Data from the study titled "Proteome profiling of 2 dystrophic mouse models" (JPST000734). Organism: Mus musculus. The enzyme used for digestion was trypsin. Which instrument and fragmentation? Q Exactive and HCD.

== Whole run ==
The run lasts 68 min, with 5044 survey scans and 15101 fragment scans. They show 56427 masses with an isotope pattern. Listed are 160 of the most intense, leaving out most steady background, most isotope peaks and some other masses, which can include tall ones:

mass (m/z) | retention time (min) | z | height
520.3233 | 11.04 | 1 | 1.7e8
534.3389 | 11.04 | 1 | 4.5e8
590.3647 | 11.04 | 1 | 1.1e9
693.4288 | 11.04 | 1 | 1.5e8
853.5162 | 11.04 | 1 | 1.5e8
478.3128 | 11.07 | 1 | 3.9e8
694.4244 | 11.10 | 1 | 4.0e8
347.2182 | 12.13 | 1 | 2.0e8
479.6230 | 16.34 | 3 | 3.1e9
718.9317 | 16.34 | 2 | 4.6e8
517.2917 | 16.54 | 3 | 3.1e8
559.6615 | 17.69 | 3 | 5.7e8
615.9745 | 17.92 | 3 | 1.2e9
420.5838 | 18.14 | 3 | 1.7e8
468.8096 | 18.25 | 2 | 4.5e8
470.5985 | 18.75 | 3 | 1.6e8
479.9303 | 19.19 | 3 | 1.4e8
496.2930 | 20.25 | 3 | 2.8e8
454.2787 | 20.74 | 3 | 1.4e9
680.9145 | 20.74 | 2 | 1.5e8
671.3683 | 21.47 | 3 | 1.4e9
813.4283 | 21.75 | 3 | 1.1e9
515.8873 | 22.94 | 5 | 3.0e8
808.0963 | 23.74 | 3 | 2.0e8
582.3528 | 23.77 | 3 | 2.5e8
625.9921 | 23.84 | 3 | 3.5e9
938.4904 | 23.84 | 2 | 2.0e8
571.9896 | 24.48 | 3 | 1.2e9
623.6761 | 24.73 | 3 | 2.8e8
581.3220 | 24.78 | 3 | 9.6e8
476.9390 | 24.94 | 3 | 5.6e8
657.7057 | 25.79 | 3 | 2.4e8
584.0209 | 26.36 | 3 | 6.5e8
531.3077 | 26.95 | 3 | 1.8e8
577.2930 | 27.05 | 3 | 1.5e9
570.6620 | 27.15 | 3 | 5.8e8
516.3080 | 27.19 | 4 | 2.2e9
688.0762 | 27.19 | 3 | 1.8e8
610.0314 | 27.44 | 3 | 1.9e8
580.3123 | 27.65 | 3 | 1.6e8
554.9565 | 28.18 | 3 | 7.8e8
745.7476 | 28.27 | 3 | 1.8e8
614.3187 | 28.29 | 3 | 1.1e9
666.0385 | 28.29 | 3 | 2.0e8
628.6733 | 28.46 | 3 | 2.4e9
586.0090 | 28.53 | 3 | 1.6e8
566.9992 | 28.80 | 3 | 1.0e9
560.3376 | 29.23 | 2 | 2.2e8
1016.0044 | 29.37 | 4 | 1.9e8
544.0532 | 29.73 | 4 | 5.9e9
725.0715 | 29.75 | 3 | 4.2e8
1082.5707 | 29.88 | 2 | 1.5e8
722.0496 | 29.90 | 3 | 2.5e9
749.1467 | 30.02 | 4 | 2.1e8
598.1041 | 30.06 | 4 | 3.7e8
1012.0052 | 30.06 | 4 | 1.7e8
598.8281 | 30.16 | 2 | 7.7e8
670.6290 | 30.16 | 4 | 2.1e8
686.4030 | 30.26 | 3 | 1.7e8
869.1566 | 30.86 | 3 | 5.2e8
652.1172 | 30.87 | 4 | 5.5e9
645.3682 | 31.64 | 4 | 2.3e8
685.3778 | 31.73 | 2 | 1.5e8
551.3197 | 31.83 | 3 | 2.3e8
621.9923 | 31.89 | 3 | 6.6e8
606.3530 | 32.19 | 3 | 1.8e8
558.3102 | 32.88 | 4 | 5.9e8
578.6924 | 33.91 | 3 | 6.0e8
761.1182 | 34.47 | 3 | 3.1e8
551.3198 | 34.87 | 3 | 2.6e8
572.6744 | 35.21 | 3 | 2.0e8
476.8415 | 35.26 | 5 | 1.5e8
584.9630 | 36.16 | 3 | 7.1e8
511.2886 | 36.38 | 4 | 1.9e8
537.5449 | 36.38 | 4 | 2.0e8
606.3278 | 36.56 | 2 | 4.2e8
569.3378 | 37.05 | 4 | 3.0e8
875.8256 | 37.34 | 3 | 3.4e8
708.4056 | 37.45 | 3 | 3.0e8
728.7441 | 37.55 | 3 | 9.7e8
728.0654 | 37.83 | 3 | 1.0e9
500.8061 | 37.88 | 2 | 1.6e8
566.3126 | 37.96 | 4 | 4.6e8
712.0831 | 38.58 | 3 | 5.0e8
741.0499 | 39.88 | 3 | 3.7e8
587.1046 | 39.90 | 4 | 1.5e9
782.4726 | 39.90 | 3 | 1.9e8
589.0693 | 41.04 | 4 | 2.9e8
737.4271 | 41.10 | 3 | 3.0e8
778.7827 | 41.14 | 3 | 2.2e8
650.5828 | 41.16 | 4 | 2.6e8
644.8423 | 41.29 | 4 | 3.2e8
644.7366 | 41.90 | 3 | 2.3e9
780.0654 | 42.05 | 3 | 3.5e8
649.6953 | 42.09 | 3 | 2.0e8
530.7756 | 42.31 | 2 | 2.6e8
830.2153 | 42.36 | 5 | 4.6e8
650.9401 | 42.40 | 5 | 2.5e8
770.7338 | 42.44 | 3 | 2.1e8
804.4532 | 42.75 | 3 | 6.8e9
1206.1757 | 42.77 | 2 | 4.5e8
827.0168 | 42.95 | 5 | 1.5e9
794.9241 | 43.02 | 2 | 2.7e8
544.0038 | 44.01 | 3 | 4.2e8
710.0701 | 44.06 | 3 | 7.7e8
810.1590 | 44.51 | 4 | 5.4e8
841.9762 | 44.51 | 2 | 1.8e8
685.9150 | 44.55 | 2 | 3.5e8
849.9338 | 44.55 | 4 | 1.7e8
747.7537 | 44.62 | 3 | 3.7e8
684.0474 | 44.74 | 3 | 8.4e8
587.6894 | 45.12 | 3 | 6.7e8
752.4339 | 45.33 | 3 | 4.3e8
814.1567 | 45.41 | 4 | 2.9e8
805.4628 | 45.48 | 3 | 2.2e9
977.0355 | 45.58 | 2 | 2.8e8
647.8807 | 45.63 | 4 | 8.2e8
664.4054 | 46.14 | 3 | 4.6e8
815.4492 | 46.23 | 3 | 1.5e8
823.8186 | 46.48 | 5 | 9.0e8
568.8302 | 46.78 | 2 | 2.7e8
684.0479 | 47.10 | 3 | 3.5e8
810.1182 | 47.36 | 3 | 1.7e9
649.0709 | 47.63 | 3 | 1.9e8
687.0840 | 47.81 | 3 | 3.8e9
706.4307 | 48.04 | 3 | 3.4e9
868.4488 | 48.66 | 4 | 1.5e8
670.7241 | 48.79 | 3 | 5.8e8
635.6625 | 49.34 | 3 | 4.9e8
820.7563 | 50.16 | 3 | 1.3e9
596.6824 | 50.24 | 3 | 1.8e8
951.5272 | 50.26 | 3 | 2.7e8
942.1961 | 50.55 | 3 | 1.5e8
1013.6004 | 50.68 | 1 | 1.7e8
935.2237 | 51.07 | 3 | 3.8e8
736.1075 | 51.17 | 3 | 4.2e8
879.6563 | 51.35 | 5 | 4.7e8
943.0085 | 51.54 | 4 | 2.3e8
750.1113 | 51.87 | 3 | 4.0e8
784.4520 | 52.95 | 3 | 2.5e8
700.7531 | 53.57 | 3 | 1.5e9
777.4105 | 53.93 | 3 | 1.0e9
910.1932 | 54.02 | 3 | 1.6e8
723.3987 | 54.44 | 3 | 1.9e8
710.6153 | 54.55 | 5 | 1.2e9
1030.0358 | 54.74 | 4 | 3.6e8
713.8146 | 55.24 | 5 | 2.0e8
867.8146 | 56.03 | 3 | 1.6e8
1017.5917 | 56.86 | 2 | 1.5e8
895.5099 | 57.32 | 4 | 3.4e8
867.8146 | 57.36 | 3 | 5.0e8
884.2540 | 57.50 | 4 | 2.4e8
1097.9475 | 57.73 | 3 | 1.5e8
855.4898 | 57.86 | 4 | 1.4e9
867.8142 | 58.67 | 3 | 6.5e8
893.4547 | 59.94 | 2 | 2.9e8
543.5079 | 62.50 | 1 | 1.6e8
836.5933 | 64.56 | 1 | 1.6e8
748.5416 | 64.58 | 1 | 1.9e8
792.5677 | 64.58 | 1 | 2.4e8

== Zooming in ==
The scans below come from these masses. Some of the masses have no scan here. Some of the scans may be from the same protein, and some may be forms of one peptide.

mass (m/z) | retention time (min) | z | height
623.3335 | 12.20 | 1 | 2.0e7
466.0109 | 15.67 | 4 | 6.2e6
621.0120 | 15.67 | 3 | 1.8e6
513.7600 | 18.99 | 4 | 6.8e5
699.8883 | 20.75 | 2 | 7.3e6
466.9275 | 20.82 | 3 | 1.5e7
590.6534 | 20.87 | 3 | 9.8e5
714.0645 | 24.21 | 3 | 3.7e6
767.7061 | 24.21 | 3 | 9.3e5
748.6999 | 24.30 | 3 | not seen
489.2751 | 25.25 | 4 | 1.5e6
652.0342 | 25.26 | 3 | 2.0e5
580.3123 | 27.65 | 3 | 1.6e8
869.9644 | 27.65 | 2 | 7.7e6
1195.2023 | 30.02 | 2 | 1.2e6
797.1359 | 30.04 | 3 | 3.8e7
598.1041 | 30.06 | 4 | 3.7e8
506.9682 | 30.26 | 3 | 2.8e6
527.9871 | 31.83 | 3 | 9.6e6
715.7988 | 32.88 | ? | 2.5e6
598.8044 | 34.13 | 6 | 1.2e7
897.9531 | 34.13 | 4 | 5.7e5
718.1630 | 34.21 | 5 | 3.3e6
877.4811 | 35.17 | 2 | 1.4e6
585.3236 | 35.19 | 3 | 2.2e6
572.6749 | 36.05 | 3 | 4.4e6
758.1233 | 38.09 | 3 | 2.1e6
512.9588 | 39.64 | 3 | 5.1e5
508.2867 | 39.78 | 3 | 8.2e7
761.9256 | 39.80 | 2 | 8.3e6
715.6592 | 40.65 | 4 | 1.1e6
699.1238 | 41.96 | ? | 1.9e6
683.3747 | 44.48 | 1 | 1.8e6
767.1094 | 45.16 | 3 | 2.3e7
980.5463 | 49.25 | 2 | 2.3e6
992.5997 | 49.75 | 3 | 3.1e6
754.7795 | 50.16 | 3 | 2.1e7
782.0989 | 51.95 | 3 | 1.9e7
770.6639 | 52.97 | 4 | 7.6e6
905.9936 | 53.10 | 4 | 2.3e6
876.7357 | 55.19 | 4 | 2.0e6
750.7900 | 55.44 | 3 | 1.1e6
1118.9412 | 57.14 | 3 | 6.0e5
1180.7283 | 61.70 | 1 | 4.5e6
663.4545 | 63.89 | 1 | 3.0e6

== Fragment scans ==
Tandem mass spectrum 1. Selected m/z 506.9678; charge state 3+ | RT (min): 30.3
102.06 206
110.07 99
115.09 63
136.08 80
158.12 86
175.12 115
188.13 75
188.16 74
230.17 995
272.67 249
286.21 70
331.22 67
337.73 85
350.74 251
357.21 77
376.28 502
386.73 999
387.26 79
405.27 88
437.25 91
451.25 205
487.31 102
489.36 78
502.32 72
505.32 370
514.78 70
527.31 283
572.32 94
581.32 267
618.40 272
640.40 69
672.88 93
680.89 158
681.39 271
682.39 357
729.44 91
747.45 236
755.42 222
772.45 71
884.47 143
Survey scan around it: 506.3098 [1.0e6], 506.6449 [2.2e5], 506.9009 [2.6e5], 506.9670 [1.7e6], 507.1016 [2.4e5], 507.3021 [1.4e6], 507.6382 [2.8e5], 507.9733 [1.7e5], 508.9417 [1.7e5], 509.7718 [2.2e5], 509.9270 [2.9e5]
Match: (tmt)-TGRLDELEK(tmt) (99%)
From: Mothers against decapentaplegic homolog 2 (Smad2, Q62432)
Peak labels:
386.73	b5++
230.17	whole tag
376.28	y1
505.32	y2
527.31	b3-NH3
618.40	y3
272.67	b3++
747.45	y4
755.42	b5-NH3
102.06	imm. E
451.25	b6++
884.47	b6-NH3
487.31	y2-H2O
572.32	b8++
729.44	y4-H2O
772.45	b5
640.40	b4-NH3
331.22	b1

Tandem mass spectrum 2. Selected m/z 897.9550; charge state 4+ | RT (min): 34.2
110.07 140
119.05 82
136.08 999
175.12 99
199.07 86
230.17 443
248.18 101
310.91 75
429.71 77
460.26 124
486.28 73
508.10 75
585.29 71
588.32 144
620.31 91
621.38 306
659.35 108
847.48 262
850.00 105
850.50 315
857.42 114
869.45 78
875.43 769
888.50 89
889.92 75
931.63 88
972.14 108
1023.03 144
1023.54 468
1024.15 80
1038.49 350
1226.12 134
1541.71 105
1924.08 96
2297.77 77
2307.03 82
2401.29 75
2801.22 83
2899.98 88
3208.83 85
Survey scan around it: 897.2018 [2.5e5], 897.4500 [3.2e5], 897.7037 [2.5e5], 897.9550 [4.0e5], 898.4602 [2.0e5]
Match: (tmt)-TEQASEYVTSSEPIVHREEEHAPEPIVHR at M+3 (90%)
From: Cardiomyopathy-associated protein 5 (Cmya5, E9QLJ0)
Peak labels:
136.08	imm. Y
875.43	b6
1023.54	y17++ iso1
230.17	whole tag
1038.49	b7
621.38	y5
847.48	y7
588.32	b3
1023.03	y17++
110.07	imm. H
460.26	b2
857.42	b6-H2O
659.35	b4
1541.71	b12
175.12	y1

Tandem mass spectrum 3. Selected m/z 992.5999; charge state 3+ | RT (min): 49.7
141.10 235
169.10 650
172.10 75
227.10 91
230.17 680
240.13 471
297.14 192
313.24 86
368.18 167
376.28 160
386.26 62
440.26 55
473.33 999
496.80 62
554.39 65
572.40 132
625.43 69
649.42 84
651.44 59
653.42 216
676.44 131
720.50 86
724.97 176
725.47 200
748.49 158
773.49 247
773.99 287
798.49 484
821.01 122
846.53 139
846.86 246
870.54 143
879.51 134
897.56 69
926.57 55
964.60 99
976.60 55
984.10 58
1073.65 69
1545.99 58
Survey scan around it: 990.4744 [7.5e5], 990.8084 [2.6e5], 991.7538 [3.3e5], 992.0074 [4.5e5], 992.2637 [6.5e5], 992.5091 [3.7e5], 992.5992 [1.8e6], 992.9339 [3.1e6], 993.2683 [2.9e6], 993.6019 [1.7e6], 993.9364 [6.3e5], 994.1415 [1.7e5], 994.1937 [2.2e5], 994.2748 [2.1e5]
Match: (tmt)-VPAAPPTK(succ)PEIPPPK(tmt)VPEVPK(tmt) (40%)
From: a variant or close relative of Titin (Ttn, A2ASS6), if the peptide is right
Peak labels:
473.33	y2
230.17	whole tag
798.49	y5
240.13	internal PAA
773.99	y10++ iso1
773.49	y10++
725.47	y9++ iso1
724.97	y9++
376.28	y1
748.49	internal PPPK(tmt)V
572.40	y3
676.44	y8++
649.42	internal PPPK(tmt)
897.56	y6
554.39	y3-H2O
651.44	internal PPK(tmt)V
1545.99	y10

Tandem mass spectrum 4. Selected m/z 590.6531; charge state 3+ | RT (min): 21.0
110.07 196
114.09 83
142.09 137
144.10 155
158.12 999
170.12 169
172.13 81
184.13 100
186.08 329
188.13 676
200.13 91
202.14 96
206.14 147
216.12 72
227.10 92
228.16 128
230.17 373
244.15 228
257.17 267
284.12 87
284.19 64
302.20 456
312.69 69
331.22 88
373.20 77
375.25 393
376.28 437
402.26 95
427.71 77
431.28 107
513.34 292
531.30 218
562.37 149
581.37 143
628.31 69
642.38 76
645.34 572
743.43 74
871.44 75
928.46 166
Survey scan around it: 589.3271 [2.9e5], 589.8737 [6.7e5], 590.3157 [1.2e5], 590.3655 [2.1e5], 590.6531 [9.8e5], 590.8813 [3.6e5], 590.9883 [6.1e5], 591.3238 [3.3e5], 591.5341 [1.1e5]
Match: (tmt)-TAENPEGVTEHK(tmt) (99%)
From: Titin (Ttn, A2ASS6)
Peak labels:
645.34	b4
376.28	y1
230.17	whole tag
513.34	y2
257.17	y2++
531.30	b3
110.07	imm. H
928.46	b7
402.26	b2
331.22	b1
284.12	internal PEG
642.38	y3
871.44	b6
743.43	y4
628.31	b4-NH3
312.69	y3-H2O++

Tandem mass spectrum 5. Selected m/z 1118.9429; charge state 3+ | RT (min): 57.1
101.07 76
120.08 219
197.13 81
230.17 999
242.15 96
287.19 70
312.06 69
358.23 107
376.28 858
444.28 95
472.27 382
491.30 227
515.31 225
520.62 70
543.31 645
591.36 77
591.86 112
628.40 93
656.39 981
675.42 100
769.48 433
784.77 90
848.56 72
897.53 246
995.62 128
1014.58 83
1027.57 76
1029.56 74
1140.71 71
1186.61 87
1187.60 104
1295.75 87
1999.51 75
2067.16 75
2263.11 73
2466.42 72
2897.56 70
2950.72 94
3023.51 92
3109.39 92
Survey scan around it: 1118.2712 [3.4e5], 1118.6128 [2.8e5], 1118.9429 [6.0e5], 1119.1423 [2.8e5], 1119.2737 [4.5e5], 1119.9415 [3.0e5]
Match: (tmt)-GANALLQC(cam)EIAGTGPFEVNWFK(tmt)DK(tmt) at M+2 (99%)
From: Titin (Ttn, A2ASS6)
Peak labels:
230.17	whole tag
656.39	b5
376.28	y1
543.31	b4
769.48	b6
472.27	b3
897.53	b7
491.30	y2
515.31	a4
120.08	imm. F
995.62	y4
591.86	y5++ iso1
358.23	b2
242.15	internal LQ
444.28	a3
628.40	a5
1295.75	y6
1186.61	b9
591.36	y5++
101.07	imm. Q
1027.57	y14++
848.56	y3
287.19	b1

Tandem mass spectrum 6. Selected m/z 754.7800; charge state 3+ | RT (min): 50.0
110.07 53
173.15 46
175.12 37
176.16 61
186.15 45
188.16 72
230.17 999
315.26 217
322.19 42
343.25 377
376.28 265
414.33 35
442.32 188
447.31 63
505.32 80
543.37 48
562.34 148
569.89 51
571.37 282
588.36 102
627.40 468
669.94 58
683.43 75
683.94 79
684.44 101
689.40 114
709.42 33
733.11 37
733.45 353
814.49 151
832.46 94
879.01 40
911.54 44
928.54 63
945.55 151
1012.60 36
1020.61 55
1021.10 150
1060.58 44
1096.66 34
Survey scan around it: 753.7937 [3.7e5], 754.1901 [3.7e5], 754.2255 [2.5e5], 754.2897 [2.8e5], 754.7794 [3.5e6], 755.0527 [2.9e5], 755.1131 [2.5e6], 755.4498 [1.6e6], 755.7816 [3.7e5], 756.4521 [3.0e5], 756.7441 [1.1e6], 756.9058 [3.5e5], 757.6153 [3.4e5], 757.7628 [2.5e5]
Match: (tmt)-IVEPLK(tmt)DIE(me)TM(ox)EK(tmt) (85%)
From: Titin (Ttn, A2ASS6)
Peak labels:
230.17	whole tag
627.40	b7++
343.25	b1
733.45	p-CH4SO+++
571.37	b3
376.28	y1
315.26	a1
442.32	b2
945.55	y6-CH4SO
689.40	y4-CH4SO
588.36	y3-CH4SO
684.44	b8++ iso1
832.46	y5-CH4SO
505.32	y2
683.94	b8++
683.43	internal PLK(tmt)D
569.89	b6++
543.37	a3
1060.58	y7-CH4SO
414.33	a2

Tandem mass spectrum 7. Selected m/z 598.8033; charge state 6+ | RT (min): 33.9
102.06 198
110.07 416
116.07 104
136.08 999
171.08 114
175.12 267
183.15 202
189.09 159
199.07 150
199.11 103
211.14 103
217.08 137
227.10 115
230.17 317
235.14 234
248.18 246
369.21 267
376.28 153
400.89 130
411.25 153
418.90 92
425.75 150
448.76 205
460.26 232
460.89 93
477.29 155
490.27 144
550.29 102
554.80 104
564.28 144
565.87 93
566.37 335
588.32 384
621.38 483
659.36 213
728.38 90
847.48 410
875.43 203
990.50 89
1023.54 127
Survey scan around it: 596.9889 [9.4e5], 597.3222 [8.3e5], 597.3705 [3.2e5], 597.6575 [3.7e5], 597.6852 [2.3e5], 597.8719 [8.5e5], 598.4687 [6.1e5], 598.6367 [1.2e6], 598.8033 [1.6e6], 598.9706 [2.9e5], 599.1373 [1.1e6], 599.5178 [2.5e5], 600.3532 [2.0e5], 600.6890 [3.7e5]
Match: (tmt)-TEQASEYVTSSEPIVHREEEHAPEPIVHR at M+2 (90%)
From: Cardiomyopathy-associated protein 5 (Cmya5, E9QLJ0)
Peak labels:
136.08	imm. Y
621.38	y5
110.07	imm. H
847.48	y7
588.32	b3
230.17	whole tag
175.12	y1
460.26	b2
659.36	b4
875.43	b6
183.15	internal PI-CO
102.06	imm. E
189.09	internal TS
411.25	y3
199.07	internal SE-H2O
217.08	internal SE
227.10	internal EP
171.08	internal TS-H2O
211.14	internal PI
199.11	internal EP-CO
728.38	b5-H2O

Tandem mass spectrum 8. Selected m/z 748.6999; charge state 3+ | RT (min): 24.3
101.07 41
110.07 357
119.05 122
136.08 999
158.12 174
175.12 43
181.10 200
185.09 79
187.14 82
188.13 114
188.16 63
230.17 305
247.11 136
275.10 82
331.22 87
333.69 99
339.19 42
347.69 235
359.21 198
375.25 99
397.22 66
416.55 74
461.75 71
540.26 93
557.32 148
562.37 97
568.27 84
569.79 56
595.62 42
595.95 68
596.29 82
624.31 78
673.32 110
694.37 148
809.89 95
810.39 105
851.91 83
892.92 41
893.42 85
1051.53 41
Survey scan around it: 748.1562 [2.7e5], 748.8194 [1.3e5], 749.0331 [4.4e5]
Match: (tmt)-EPTHVEESHSQQTTLEY (90%)
From: Titin (Ttn, A2ASS6)
Peak labels:
136.08	imm. Y
110.07	imm. H
230.17	whole tag
347.69	b4++
359.21	b1
557.32	b3
694.37	b4
810.39	b12++ iso1
809.89	b12++
331.22	a1
851.91	b13-NH3++
461.75	b6++
397.22	b5++
569.79	b8++
1051.53	b7
101.07	imm. Q

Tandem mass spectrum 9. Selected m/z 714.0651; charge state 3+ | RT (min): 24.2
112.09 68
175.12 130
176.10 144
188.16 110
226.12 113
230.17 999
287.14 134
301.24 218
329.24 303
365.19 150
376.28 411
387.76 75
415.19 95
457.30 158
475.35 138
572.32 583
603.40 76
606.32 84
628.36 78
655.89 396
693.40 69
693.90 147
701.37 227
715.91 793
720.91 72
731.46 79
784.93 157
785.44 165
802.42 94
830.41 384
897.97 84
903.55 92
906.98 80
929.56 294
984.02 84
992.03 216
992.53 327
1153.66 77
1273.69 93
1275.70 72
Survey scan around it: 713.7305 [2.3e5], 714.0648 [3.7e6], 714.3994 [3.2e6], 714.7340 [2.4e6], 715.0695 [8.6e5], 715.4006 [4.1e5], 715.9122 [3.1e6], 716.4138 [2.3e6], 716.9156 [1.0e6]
Match: (tmt)-VQDEEPQRPTGAQVK(tmt) (99%)
From: Actin filament-associated protein 1-like 1 (Afap1l1, Q8BZI0)
Peak labels:
230.17	whole tag
572.32	b3
376.28	y1
655.89	y10++
830.41	b5
329.24	b1
929.56	y7
701.37	b4
301.24	a1
785.44	y12++ iso1
457.30	b2
784.93	y12++
475.35	y2
226.12	internal PQ
802.42	a5
606.32	b8++
897.97	y14-NH3++
731.46	y5
603.40	y3
112.09	imm. R-NH3

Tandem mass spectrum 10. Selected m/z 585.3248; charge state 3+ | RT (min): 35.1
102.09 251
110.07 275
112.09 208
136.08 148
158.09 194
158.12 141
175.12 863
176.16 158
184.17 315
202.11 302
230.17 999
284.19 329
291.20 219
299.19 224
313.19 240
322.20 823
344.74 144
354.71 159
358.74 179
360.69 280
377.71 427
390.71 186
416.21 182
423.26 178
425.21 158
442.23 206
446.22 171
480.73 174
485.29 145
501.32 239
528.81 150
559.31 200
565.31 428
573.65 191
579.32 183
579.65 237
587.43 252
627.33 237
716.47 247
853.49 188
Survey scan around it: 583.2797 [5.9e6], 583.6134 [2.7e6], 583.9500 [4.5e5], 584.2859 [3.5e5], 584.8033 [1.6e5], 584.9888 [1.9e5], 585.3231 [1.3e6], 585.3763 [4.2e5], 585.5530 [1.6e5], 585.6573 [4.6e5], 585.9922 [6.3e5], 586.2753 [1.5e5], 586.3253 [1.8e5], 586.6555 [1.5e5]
Match: (tmt)-K(tmt)EEELQAALAR + a calcium ion in place of two protons (+37.947 Da) (site open) (90%)
From: Myosin-9 (Myh9, Q8VDD5) (or a close relative)
Peak labels:
230.17	whole tag
175.12	y1
587.43	b1
716.47	b2
501.32	y5
579.65	p-NH3+++
627.33	b6++
112.09	imm. R-NH3
158.09	y1-NH3
579.32	p-H2O+++
358.74	b2++
423.26	b3++
446.22	y8-H2O++

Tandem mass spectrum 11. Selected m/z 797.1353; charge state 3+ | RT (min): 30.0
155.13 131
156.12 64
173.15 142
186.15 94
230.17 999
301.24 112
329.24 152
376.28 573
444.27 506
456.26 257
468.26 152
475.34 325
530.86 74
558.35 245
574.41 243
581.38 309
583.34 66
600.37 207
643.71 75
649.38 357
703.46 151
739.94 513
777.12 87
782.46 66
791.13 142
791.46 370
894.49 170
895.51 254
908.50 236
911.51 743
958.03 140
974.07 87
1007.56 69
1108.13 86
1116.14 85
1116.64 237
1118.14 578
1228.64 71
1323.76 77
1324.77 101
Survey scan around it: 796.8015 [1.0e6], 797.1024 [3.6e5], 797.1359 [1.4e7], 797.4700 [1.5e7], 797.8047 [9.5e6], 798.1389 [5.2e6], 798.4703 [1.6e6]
Match: (tmt)-VDRPVDTSETK(tmt)EVVK(tmt) (99%)
From: Titin (Ttn, A2ASS6)
Peak labels:
230.17	whole tag
911.51	b6
376.28	y1
739.94	y9++
444.27	b2
791.46	p-NH3+++
649.38	y13+++
475.34	y2
581.38	y6++
456.26	b6++
895.51	y12++
574.41	y3
908.50	b12++
600.37	b3
894.49	b6-NH3
329.24	b1
468.26	internal DRPV
703.46	y4
791.13	p-H2O+++
958.03	b13++
301.24	a1
530.86	y5++
1228.64	b9
1007.56	b14++
583.34	b3-NH3

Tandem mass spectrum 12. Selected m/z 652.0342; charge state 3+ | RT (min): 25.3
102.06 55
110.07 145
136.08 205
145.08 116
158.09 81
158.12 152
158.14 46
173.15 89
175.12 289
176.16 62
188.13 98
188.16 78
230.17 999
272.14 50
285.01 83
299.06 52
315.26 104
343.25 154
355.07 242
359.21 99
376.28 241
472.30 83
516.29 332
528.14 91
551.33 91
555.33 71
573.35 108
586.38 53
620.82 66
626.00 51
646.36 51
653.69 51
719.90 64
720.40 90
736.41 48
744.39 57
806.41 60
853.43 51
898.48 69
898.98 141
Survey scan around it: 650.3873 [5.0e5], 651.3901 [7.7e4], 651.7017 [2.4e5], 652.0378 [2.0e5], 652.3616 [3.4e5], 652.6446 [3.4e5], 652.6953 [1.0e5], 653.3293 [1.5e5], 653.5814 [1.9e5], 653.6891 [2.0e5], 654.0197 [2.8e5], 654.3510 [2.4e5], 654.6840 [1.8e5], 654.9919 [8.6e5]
Match: (tmt)-IHEEDK(tmt)IDVQGGR (90%)
From: Titin (Ttn, A2ASS6)
Peak labels:
230.17	whole tag
516.29	y5
175.12	y1
343.25	b1
110.07	imm. H
315.26	a1
551.33	y8++
720.40	b8++ iso1
158.09	y1-NH3
719.90	b8++
806.41	y12++
102.06	imm. E
586.38	internal DK(tmt)I
853.43	b5
646.36	p-NH3+++
272.14	y3-NH3

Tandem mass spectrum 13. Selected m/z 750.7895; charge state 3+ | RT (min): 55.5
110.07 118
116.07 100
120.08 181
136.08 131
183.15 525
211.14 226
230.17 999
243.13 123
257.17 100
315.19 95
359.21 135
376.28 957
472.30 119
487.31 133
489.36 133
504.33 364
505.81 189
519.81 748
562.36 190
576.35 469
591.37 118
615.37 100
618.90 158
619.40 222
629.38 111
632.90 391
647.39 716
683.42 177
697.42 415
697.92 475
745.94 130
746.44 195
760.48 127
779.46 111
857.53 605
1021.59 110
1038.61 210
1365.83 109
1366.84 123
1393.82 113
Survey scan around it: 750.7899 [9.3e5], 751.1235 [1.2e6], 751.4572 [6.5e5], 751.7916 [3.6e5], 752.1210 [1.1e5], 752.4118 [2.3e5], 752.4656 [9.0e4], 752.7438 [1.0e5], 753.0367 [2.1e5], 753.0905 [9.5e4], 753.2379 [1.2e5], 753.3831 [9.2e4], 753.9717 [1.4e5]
Match: (tmt)-EIRPALELLEPIE(me)QK(tmt) (90%)
From: Rab GDP dissociation inhibitor beta (Gdi2, Q61598)
Peak labels:
230.17	whole tag
376.28	y1
519.81	b7++
647.39	y3
857.53	y5
183.15	internal PI-CO
697.92	b10++ iso1
576.35	b8++
697.42	b10++
632.90	b9++
504.33	y2
211.14	internal PI
1038.61	b7
746.44	b11++ iso1
359.21	b1
487.31	y2-NH3
745.94	b11++
760.48	y4
243.13	internal LE
1366.84	a10 iso1
472.30	b2
1393.82	b10
779.46	b5-NH3
629.38	y3-H2O
1021.59	b7-NH3
1365.83	a10
315.19	y3-H2O++

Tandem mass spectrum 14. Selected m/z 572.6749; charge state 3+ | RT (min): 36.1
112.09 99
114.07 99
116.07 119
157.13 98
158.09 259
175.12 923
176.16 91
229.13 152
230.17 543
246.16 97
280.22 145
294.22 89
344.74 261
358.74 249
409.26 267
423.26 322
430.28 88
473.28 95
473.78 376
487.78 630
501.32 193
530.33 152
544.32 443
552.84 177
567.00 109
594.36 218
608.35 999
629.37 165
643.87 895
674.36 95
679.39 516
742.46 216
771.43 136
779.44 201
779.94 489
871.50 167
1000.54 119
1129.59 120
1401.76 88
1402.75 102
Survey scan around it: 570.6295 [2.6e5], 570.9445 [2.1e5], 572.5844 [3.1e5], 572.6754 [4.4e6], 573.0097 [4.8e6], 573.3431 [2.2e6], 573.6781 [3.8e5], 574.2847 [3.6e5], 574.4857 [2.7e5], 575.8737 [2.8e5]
Compared with scan 10, the neutral mass is about 37.95 Da lighter. Recurring here: that scan's b2++, b3++, y1 and y5. Moved by the same mass, divided by the ion's charge: that scan's b6++ to 608.35.
Match: (tmt)-K(tmt)EEELQAALAR (99%)
From: Myosin-9 (Myh9, Q8VDD5) (or a close relative)
Peak labels:
608.35	b6++
175.12	y1
643.87	b7++
487.78	b4++
230.17	whole tag
679.39	b8++
544.32	b5++
423.26	b3++
158.09	y1-NH3
358.74	b2++
742.46	y7
501.32	y5
871.50	y8
629.37	y6
229.13	y2-NH3
1129.59	y10
1000.54	y9
567.00	p-NH3+++
112.09	imm. R-NH3
246.16	y2
294.22	b1++
430.28	y4

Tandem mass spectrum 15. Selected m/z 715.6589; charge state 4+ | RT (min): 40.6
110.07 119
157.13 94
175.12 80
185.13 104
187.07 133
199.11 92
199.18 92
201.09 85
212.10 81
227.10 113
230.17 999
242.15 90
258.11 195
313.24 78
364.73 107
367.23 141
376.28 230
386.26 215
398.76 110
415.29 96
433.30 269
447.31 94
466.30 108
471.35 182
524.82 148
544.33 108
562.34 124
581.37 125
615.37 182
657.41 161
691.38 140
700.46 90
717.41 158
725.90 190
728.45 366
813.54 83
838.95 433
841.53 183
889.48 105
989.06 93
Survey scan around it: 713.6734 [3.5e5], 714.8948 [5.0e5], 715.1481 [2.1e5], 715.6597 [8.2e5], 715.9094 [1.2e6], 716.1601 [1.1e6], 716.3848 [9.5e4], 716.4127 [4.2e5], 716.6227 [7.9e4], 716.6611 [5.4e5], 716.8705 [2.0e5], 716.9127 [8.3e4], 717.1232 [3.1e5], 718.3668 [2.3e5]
Match: LK(tmt)GEALLQTPEC(cam)EIK(tmt)EEGK(tmt) (99%)
From: Titin (Ttn, A2ASS6)
Peak labels:
230.17	whole tag
838.95	y10++
728.45	b5
433.30	y2
376.28	y1
258.11	internal GEA
725.90	y8++
841.53	b6
615.37	internal K(tmt)GEA
471.35	b2
657.41	b4
524.82	y5++
691.38	y4
187.07	internal GE
581.37	y6++
562.34	y3
227.10	internal PE
544.33	y3-H2O
364.73	b5++
889.48	y11++
185.13	internal AL
415.29	y2-H2O
157.13	internal AL-CO
199.11	internal TP
242.15	internal LQ
700.46	a5
201.09	internal EA
813.54	a6

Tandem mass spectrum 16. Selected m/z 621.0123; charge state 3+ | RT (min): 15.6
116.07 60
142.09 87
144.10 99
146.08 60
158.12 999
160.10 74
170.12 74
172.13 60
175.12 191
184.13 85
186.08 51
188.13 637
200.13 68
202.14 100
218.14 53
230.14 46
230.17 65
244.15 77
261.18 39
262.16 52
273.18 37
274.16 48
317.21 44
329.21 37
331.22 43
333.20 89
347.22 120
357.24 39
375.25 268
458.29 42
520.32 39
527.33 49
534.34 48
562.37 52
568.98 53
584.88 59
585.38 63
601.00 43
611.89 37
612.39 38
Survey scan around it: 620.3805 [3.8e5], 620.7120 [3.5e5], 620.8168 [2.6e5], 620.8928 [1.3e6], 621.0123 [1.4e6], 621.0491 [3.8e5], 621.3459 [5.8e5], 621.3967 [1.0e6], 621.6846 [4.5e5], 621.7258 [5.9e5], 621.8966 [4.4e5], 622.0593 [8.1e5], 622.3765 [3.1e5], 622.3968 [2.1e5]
Match: (tmt)-AQK(tmt)EVEEEERR (90%)
From: LIM and calponin homology domains-containing protein 1 (Limch1, Q3UH68)
Peak labels:
175.12	y1
230.17	whole tag
331.22	y2
458.29	b4++

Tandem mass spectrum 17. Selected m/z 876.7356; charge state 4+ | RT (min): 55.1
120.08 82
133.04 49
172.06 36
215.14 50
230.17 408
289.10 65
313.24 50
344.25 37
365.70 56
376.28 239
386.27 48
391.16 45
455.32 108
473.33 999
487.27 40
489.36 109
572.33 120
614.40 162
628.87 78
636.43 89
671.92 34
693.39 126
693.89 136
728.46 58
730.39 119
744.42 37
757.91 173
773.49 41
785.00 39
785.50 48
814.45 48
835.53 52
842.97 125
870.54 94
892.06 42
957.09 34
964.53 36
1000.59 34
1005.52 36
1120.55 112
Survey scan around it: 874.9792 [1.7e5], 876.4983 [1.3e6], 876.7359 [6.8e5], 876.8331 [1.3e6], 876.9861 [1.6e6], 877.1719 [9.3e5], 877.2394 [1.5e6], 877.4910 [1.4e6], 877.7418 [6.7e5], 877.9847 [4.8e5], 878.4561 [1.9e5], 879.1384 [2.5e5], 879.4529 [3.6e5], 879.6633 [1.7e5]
Match: (tmt)-ASNK(succ)FGADIC(cam)QAELTIIDK(tmt)PHFIK(tmt) (85%)
From: Titin (Ttn, A2ASS6)
Peak labels:
230.17	whole tag
376.28	y1
614.40	y6++
730.39	b4
1120.55	b8
489.36	y2
870.54	y5
636.43	y3
120.08	imm. F
728.46	y8++
365.70	b4++
835.53	y10++
133.04	imm. C(cam)
785.50	y9++ iso1
391.16	internal FGAD
892.06	y11++
773.49	y4
785.00	y9++
1005.52	b7
671.92	y7++

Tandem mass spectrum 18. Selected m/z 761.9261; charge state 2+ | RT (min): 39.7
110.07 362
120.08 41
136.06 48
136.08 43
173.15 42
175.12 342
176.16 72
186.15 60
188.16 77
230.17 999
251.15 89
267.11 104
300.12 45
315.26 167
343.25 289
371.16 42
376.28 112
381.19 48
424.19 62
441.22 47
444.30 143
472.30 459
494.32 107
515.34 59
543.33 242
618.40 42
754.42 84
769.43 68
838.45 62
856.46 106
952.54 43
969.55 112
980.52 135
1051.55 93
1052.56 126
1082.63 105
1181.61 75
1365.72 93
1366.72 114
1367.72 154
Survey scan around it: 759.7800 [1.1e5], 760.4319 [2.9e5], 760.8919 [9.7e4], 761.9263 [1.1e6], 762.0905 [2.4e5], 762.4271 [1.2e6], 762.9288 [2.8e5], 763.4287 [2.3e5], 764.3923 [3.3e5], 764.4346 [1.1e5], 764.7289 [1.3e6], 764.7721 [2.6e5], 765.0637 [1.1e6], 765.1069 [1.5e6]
Match: (tmt)-LEAPESILHER (99%)
From: Titin (Ttn, A2ASS6)
Peak labels:
230.17	whole tag
472.30	b2
110.07	imm. H
175.12	y1
343.25	b1
543.33	b3
315.26	a1
444.30	a2
980.52	y8
969.55	b7
856.46	b6
1082.63	b8
267.11	internal HE
1051.55	y9
251.15	internal LH
754.42	y6
769.43	b5
424.19	y3-NH3
838.45	b6-H2O
515.34	a3
441.22	y3

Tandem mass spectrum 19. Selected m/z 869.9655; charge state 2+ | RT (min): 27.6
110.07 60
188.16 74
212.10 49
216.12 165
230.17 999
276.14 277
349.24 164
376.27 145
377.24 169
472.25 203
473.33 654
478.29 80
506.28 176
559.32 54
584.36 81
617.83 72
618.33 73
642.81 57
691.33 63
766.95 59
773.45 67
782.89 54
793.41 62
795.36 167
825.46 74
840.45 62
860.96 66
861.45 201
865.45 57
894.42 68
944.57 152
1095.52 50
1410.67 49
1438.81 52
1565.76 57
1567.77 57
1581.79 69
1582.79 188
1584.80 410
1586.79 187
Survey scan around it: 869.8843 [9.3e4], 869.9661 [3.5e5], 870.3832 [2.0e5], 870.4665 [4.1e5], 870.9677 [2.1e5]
Match: (tmt)-FEC(cam)EVSREPK(tmt) (99%)
From: Titin (Ttn, A2ASS6)
Peak labels:
230.17	whole tag
473.33	y2
472.25	internal EVSR
861.45	p-NH3++
506.28	b2
377.24	b1
795.36	b4
349.24	a1
944.57	y6
376.27	y1
584.36	y3-H2O
478.29	a2
894.42	b5
860.96	p-H2O++

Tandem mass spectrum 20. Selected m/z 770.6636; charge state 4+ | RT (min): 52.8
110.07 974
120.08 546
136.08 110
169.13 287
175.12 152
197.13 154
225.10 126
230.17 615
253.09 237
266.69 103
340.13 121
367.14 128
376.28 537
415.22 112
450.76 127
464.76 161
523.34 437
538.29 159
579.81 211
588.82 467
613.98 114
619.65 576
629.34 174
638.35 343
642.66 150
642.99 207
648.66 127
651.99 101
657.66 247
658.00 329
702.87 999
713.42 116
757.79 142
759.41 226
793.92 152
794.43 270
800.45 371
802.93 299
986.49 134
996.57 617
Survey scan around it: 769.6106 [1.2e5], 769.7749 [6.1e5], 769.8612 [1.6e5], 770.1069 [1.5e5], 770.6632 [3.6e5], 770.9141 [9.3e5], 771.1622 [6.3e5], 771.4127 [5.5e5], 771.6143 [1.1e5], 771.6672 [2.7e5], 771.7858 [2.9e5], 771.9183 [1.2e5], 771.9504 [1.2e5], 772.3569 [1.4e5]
Match: (tmt)-ERENAVFTVELSHDNIPVSW(kyn)FK(tmt) (90%)
From: Titin (Ttn, A2ASS6)
Peak labels:
702.87	b10++
110.07	imm. H
996.57	y6
230.17	whole tag
619.65	b14+++
120.08	imm. F
376.28	y1
588.82	b8++
523.34	y2
800.45	y4
638.35	b9++
658.00	b15+++ iso1
802.93	b12++
169.13	internal PV-CO
794.43	b12-H2O++ iso1
657.66	b15+++
253.09	internal HD
759.41	b11++
579.81	b8-H2O++
629.34	b9-H2O++
464.76	b6++
538.29	b7++
197.13	internal PV
793.92	b12-H2O++
367.14	internal HDN
225.10	internal SH
340.13	internal SHD
713.42	y3
415.22	b5++

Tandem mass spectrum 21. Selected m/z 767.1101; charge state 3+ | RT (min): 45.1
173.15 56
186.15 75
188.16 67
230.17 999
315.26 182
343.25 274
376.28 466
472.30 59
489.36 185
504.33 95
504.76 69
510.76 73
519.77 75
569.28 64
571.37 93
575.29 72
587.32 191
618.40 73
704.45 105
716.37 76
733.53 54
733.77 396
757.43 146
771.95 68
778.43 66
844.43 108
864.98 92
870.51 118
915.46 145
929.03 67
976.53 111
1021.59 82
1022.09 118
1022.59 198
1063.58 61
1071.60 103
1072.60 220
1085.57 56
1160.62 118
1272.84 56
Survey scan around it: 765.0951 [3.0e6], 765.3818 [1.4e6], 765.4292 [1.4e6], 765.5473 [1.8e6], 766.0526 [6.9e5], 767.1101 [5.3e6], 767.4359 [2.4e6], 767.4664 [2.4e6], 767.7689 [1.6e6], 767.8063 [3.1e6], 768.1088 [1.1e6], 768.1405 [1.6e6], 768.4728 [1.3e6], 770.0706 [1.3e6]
Match: (tmt)-LK(succ)GELLRPSPTC(cam)EIK(tmt) (90%)
From: Titin (Ttn, A2ASS6)
Peak labels:
230.17	whole tag
376.28	y1
343.25	b1
489.36	y2
315.26	a1
757.43	b4
870.51	b5
1160.62	y8
976.53	y6
571.37	b2
864.98	y13++
618.40	y3
771.95	y11++
778.43	y4

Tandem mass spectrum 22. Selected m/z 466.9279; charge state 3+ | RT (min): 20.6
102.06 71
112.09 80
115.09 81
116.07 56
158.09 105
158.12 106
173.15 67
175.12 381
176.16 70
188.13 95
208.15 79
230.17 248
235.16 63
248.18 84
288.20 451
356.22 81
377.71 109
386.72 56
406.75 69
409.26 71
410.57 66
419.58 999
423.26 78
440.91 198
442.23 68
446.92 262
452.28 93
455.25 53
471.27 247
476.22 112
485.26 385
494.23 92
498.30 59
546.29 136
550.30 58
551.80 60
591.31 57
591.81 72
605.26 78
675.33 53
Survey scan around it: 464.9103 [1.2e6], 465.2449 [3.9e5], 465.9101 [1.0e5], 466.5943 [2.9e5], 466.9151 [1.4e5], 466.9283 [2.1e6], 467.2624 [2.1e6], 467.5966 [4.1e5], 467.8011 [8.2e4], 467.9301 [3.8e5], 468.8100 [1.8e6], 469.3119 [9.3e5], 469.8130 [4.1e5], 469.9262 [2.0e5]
Match: (tmt)-EK(tmt)EEVIR with a calcium ion in place of two protons (+37.947 Da); the site is not settled (90%)
From: Titin (Ttn, A2ASS6)
Peak labels:
288.20	y2
175.12	y1
230.17	whole tag
158.09	y1-NH3
112.09	imm. R-NH3
102.06	imm. E
442.23	b3++
498.30	y4-H2O

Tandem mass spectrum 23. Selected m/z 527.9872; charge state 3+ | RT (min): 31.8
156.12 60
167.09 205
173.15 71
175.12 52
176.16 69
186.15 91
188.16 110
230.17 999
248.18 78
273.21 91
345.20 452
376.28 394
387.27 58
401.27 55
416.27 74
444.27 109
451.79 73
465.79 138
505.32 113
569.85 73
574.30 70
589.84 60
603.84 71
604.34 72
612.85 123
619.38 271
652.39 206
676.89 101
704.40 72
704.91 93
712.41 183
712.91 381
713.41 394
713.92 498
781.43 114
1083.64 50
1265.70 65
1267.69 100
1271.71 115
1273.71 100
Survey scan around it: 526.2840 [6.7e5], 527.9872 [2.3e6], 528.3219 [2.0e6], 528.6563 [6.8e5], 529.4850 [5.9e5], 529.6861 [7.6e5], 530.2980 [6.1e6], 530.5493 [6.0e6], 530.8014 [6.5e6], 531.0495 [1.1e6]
Match: (tmt)-DVK(tmt)EFEK(tmt) (99%)
From: a variant or close relative of Titin (Ttn, A2ASS6)
Peak labels:
230.17	whole tag
345.20	b1
376.28	y1
619.38	y6++
652.39	y3
465.79	b4++
781.43	y4
505.32	y2
444.27	b2
416.27	a2
569.85	y5++
604.34	b6++ iso1
603.84	b6++
401.27	b3++

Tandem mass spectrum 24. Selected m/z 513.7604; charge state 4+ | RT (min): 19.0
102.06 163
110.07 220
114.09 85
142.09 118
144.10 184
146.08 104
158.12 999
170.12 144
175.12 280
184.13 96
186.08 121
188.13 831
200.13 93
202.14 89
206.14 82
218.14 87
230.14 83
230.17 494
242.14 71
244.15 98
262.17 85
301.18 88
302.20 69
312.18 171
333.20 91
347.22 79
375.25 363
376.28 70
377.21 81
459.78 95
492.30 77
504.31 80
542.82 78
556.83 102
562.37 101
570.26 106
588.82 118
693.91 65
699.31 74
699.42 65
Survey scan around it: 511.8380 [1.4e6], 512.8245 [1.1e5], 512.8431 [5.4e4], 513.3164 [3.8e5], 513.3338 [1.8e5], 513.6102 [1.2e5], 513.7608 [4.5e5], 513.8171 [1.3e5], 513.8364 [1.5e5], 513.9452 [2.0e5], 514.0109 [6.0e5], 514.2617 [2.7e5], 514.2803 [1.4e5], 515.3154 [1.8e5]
Match: (tmt)-M(ox)M(ox)TK(tmt)EELEEEHR (90%)
From: Matrix-remodeling-associated protein 7 (Mxra7, Q9CZH7)
Peak labels:
230.17	whole tag
175.12	y1
110.07	imm. H
312.18	y2
102.06	imm. E
570.26	y4
377.21	b1
699.31	y5

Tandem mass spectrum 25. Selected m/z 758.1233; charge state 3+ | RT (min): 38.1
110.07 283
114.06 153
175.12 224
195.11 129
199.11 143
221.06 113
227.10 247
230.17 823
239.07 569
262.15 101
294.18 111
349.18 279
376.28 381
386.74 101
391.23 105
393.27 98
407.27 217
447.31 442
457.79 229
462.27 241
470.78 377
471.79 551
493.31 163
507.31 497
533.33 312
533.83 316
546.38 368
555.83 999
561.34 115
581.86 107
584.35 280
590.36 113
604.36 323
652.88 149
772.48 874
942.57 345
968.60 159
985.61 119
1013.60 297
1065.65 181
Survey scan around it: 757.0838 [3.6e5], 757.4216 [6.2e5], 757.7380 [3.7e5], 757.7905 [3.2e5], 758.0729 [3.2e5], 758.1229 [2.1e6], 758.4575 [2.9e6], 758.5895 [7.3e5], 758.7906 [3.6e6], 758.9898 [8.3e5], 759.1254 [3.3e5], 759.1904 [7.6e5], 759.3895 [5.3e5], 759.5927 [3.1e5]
Match: (tmt)-PK(tmt)EEAPPPPVPEVAK(tmt) (99%)
From: a variant or close relative of Titin (Ttn, A2ASS6)
Peak labels:
555.83	b6++
772.48	y5
230.17	whole tag
471.79	b4++
507.31	b5++
447.31	y2
376.28	y1
546.38	y3
942.57	b4
604.36	b7++
533.83	y8++ iso1
533.33	y8++
1013.60	b5
227.10	internal PE
407.27	b3++
1065.65	y8
968.60	y7
652.88	b8++
199.11	internal PE-CO
195.11	internal PP
985.61	a5
294.18	internal PPV
581.86	y9++
391.23	internal PPPV
386.74	y5++

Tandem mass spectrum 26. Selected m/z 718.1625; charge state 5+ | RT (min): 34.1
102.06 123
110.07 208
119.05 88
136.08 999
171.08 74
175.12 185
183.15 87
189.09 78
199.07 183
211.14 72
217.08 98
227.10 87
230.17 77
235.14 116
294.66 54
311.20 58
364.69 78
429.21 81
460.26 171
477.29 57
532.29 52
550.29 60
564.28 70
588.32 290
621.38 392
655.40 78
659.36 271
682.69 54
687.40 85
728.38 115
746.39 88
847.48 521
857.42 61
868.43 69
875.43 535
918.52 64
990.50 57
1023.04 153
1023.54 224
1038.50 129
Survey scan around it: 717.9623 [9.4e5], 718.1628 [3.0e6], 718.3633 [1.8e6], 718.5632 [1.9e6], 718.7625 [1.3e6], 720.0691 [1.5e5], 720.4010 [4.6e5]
Match: (tmt)-TEQASEYVTSSEPIVHREEEHAPEPIVHR at M+1 (90%)
From: Cardiomyopathy-associated protein 5 (Cmya5, E9QLJ0)
Peak labels:
136.08	imm. Y
875.43	b6
847.48	y7
621.38	y5
588.32	b3
659.36	b4
1023.54	y17++ iso1
110.07	imm. H
175.12	y1
199.07	internal SE-H2O
460.26	b2
1023.04	y17++
1038.50	b7
102.06	imm. E
728.38	b5-H2O
217.08	internal SE
746.39	b5
227.10	internal EP
183.15	internal PI-CO
189.09	internal TS
230.17	whole tag
171.08	internal TS-H2O
211.14	internal PI
868.43	y14++
918.52	y8
857.42	b6-H2O
311.20	y5++

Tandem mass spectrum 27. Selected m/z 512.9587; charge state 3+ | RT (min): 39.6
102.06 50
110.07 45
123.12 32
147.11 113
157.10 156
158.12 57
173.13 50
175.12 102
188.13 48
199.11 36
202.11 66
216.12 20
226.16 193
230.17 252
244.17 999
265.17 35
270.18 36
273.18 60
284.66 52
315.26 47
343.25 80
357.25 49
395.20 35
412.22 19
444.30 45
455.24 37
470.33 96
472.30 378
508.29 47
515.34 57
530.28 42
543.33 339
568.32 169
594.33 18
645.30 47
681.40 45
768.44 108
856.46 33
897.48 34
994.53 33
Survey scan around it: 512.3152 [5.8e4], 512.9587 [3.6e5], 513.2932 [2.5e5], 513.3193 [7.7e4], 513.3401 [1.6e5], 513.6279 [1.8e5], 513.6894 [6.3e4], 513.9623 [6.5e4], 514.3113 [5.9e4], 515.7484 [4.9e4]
Against scan 18, the neutral mass is about 14.02 Da heavier. The peaks in common include scan 18's b1, b2, b3, b6 and y1. Moved by the same mass: that scan's y3 to 455.24, y6 to 768.44, y8 to 994.53.
Match: (tmt)-LEAPESILHE(me)R (90%)
From: Titin (Ttn, A2ASS6)
Peak labels:
472.30	b2
543.33	b3
230.17	whole tag
568.32	y4
768.44	y6
175.12	y1
343.25	b1
515.34	a3
284.66	y4++
102.06	imm. E
315.26	a1
681.40	y5
444.30	a2
110.07	imm. H
455.24	y3
897.48	y7
994.53	y8
856.46	b6

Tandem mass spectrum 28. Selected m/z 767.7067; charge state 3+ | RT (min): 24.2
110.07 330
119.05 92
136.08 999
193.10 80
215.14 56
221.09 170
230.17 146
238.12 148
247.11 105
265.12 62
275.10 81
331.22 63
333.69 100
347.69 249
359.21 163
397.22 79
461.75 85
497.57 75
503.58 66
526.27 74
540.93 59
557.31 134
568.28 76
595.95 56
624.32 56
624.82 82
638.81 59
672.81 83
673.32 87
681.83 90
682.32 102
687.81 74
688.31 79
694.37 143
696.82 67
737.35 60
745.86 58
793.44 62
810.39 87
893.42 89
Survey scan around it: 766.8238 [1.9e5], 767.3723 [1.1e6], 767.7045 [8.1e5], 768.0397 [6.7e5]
Against scan 8, the neutral mass is about 57.02 Da heavier. Recurring here: scan 8's b1, b3, b4, b4++, b5++ and b6++.
Match: (tmt)-EPTHVEESHSQQTTLEYG (60%)
From: Titin (Ttn, A2ASS6), if the peptide is right
Peak labels:
136.08	imm. Y
110.07	imm. H
347.69	b4++
221.09	y2-H2O
359.21	b1
230.17	whole tag
694.37	b4
557.31	b3
681.83	b10++
461.75	b6++
397.22	b5++
526.27	b7++
331.22	a1
793.44	b5
745.86	b11++
215.14	internal TL

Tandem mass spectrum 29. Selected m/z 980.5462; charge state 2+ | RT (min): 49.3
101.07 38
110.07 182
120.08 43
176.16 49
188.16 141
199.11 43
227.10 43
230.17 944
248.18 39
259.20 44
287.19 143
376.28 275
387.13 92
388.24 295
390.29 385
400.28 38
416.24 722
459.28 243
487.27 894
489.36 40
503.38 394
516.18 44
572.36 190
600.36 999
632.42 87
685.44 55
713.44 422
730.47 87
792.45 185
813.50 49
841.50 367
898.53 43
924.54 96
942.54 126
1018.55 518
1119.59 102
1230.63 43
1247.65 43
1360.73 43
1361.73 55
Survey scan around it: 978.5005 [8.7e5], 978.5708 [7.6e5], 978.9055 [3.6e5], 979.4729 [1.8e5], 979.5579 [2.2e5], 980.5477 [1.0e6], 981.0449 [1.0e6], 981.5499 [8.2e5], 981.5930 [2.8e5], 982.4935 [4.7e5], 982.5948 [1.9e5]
Match: (tmt)-GEALLQTPEC(cam)E(me)IK(tmt) (80%)
From: Titin (Ttn, A2ASS6), if the peptide is right
Peak labels:
600.36	b4
230.17	whole tag
487.27	b3
416.24	b2
1018.55	y6
713.44	b5
841.50	b6
388.24	a2
376.28	y1
459.28	a3
572.36	a4
792.45	y4
287.19	b1
942.54	b7
1119.59	y7
924.54	b7-H2O
387.13	internal PEC(cam)
632.42	y3
1361.73	y9 iso1
685.44	a5
813.50	a6
259.20	a1
1247.65	y8
1360.73	y9
227.10	internal PE
1230.63	y8-NH3
199.11	internal TP
489.36	y2
101.07	imm. Q

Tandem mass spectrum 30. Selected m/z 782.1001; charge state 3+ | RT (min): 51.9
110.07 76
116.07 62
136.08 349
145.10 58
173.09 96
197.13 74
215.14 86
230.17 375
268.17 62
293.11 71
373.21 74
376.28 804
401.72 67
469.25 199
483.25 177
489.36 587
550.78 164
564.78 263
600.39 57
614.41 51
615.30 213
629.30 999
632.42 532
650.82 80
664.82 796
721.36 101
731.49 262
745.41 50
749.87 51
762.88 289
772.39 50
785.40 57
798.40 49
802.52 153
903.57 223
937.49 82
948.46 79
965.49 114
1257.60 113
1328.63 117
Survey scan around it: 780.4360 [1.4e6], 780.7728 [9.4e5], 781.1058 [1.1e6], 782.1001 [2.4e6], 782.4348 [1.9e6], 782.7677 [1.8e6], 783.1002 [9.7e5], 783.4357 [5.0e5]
Match: (tmt)-RTEEGYYEAITAVE(me)LK(tmt) (90%)
From: Titin (Ttn, A2ASS6)
Peak labels:
629.30	b8++
376.28	y1
664.82	b9++
489.36	y2
632.42	y3
230.17	whole tag
136.08	imm. Y
762.88	b11-H2O++
564.78	b7++
731.49	y4
903.57	y6
483.25	b6++
802.52	y5
1328.63	b9
965.49	b6
1257.60	b8
721.36	b10++
173.09	internal TA
215.14	internal IT
937.49	a6
948.46	b6-NH3
373.21	b4++
197.13	internal IT-H2O
293.11	internal YE
401.72	b5++
145.10	internal TA-CO
785.40	b5-NH3
614.41	y3-H2O
745.41	b4
798.40	b12-H2O++

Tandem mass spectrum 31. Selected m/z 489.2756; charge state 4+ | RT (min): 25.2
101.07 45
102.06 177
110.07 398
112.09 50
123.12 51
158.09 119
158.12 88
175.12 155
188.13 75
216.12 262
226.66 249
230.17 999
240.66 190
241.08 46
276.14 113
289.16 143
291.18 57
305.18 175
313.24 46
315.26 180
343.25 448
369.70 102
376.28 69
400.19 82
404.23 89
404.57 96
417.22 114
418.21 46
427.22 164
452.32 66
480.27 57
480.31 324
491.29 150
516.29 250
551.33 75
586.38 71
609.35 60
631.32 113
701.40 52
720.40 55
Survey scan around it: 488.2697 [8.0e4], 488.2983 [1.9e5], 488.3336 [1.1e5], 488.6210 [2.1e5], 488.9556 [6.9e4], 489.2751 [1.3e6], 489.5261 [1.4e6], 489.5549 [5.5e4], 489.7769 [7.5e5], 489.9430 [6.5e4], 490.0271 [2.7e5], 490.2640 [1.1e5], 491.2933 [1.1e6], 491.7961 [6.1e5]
The same neutral mass as scan 12, in a different charge state and at about the same time. Shared peaks include scan 12's b1, y1, y5 and y8++.
Match: (tmt)-IHEEDK(tmt)IDVQGGR (99%)
From: Titin (Ttn, A2ASS6)
Peak labels:
230.17	whole tag
343.25	b1
110.07	imm. H
480.31	b2
516.29	y5
240.66	b2++
315.26	a1
102.06	imm. E
305.18	b3++
427.22	b5++
175.12	y1
289.16	y3
158.09	y1-NH3
417.22	y4
631.32	y6
369.70	b4++
404.57	b6+++ iso1
404.23	b6+++
400.19	y4-NH3
551.33	y8++
586.38	internal DK(tmt)I
452.32	a2
609.35	b3
480.27	b8+++
701.40	internal DK(tmt)ID
112.09	imm. R-NH3
418.21	b5-H2O++
101.07	imm. Q

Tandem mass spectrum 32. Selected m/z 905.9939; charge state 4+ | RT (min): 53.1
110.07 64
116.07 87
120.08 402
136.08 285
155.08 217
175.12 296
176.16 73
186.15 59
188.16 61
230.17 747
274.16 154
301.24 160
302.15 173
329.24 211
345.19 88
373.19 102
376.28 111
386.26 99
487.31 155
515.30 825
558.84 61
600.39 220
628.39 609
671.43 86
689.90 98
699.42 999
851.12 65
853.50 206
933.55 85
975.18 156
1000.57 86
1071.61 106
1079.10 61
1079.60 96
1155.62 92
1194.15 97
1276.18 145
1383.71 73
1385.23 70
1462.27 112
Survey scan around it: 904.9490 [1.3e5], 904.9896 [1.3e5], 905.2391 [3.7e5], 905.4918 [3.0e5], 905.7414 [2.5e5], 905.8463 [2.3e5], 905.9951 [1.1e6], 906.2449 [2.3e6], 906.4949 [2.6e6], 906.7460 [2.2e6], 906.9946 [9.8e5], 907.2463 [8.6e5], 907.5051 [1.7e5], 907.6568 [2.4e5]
Match: (tmt)-VGEIAPGFAYSE(me)YEK(tmt)EYEK(tmt)EQALIR (65%); alternatively (tmt)-VGEIAPGFAYSEYEK(tmt)E(me)YEK(tmt)EQALIR (10%); alternatively (tmt)-VGEIAPGFAYSEYE(me)K(tmt)EYEK(tmt)EQALIR (10%)
The site of the modification is ambiguous.
From: Titin (Ttn, A2ASS6)
Peak labels (first sequence):
699.42	b5
515.30	b3
230.17	whole tag
628.39	b4
120.08	imm. F
175.12	y1
136.08	imm. Y
600.39	y5
155.08	internal PG
329.24	b1
853.50	b7
302.15	internal PGF
301.24	a1
487.31	a3
1071.61	b9
373.19	internal APGF
386.26	b2
689.90	y9++
1194.15	y15++
1079.60	y13++ iso1
1000.57	b8
671.43	a5
1079.10	y13++

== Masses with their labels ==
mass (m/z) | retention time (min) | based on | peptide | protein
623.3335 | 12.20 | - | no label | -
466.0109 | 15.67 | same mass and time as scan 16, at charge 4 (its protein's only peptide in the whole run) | (tmt)-AQK(tmt)EVEEEERR | Limch1 (rests on one peptide)
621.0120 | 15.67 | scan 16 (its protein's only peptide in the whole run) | (tmt)-AQK(tmt)EVEEEERR | Limch1 (rests on one peptide)
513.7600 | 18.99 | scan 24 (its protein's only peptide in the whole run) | (tmt)-M(ox)M(ox)TK(tmt)EELEEEHR | Mxra7 (rests on one peptide)
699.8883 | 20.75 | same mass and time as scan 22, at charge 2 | (tmt)-EK(tmt)EEVIR with a calcium ion in place of two protons (+37.947 Da) (unlocalised) | Ttn
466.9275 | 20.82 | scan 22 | (tmt)-EK(tmt)EEVIR and a calcium ion in place of two protons (+37.947 Da), position not fixed by the fragments | Ttn
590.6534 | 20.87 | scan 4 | (tmt)-TAENPEGVTEHK(tmt) | Ttn
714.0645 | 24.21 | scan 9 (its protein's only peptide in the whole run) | (tmt)-VQDEEPQRPTGAQVK(tmt) | Afap1l1 (rests on one peptide)
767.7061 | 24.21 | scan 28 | (tmt)-EPTHVEESHSQQTTLEYG (uncertain) | Ttn, if the peptide is right
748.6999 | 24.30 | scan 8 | (tmt)-EPTHVEESHSQQTTLEY | Ttn
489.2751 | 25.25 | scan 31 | (tmt)-IHEEDK(tmt)IDVQGGR | Ttn
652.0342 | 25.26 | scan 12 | (tmt)-IHEEDK(tmt)IDVQGGR | Ttn
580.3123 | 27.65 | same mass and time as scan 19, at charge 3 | (tmt)-FEC(cam)EVSREPK(tmt) | Ttn
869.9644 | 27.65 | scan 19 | (tmt)-FEC(cam)EVSREPK(tmt) | Ttn
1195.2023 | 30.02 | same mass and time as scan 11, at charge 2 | (tmt)-VDRPVDTSETK(tmt)EVVK(tmt) | Ttn
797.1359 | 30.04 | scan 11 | (tmt)-VDRPVDTSETK(tmt)EVVK(tmt) | Ttn
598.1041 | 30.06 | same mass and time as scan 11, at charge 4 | (tmt)-VDRPVDTSETK(tmt)EVVK(tmt) | Ttn
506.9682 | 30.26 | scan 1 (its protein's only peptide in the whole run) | (tmt)-TGRLDELEK(tmt) | Smad2 (rests on one peptide)
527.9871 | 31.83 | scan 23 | (tmt)-DVK(tmt)EFEK(tmt) | a variant or close relative of Ttn
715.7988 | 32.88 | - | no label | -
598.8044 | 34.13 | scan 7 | (tmt)-TEQASEYVTSSEPIVHREEEHAPEPIVHR at M+2 | Cmya5
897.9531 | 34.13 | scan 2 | (tmt)-TEQASEYVTSSEPIVHREEEHAPEPIVHR at M+3 | Cmya5
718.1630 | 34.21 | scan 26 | (tmt)-TEQASEYVTSSEPIVHREEEHAPEPIVHR at M+1 | Cmya5
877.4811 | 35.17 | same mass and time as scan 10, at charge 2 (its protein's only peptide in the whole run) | (tmt)-K(tmt)EEELQAALAR with a calcium ion in place of two protons (+37.947 Da) (unlocalised) | Myh9 (or a close relative) (rests on one peptide)
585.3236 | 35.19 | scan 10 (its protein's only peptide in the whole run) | (tmt)-K(tmt)EEELQAALAR plus a calcium ion in place of two protons (+37.947 Da), site not determined | Myh9 (or a close relative) (rests on one peptide)
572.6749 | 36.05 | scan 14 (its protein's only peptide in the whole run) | (tmt)-K(tmt)EEELQAALAR | Myh9 (or a close relative) (rests on one peptide)
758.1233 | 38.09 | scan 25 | (tmt)-PK(tmt)EEAPPPPVPEVAK(tmt) | a variant or close relative of Ttn
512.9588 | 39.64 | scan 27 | (tmt)-LEAPESILHE(me)R | Ttn
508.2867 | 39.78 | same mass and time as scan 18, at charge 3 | (tmt)-LEAPESILHER | Ttn
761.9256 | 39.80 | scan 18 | (tmt)-LEAPESILHER | Ttn
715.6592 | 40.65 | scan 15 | LK(tmt)GEALLQTPEC(cam)EIK(tmt)EEGK(tmt) | Ttn
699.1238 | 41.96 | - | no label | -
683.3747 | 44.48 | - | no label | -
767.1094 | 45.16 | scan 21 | (tmt)-LK(succ)GELLRPSPTC(cam)EIK(tmt) | Ttn
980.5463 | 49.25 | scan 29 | (tmt)-GEALLQTPEC(cam)E(me)IK(tmt) (uncertain) | Ttn, if the peptide is right
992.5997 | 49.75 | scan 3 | (tmt)-VPAAPPTK(succ)PEIPPPK(tmt)VPEVPK(tmt) (only a guess) | a variant or close relative of Ttn, if the peptide is right
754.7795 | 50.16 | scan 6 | (tmt)-IVEPLK(tmt)DIE(me)TM(ox)EK(tmt) | Ttn
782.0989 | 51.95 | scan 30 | (tmt)-RTEEGYYEAITAVE(me)LK(tmt) | Ttn
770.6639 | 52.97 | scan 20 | (tmt)-ERENAVFTVELSHDNIPVSW(kyn)FK(tmt) | Ttn
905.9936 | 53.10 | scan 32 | (tmt)-VGEIAPGFAYSE(me)YEK(tmt)EYEK(tmt)EQALIR (site uncertain) | Ttn
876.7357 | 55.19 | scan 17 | (tmt)-ASNK(succ)FGADIC(cam)QAELTIIDK(tmt)PHFIK(tmt) | Ttn
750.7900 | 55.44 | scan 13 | (tmt)-EIRPALELLEPIE(me)QK(tmt) | Gdi2
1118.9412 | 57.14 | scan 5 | (tmt)-GANALLQC(cam)EIAGTGPFEVNWFK(tmt)DK(tmt) at M+2 | Ttn
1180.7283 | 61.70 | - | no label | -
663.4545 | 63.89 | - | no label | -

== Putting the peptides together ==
- Scans 4, 5, 6, 8, 11, 12, 15, 17, 18, 19, 20, 21, 22, 23, 25, 27, 30, 31 and 32: 17 peptides of Titin (Ttn, A2ASS6) or of its close relatives. Scans 3, 28 and 29 may belong here too.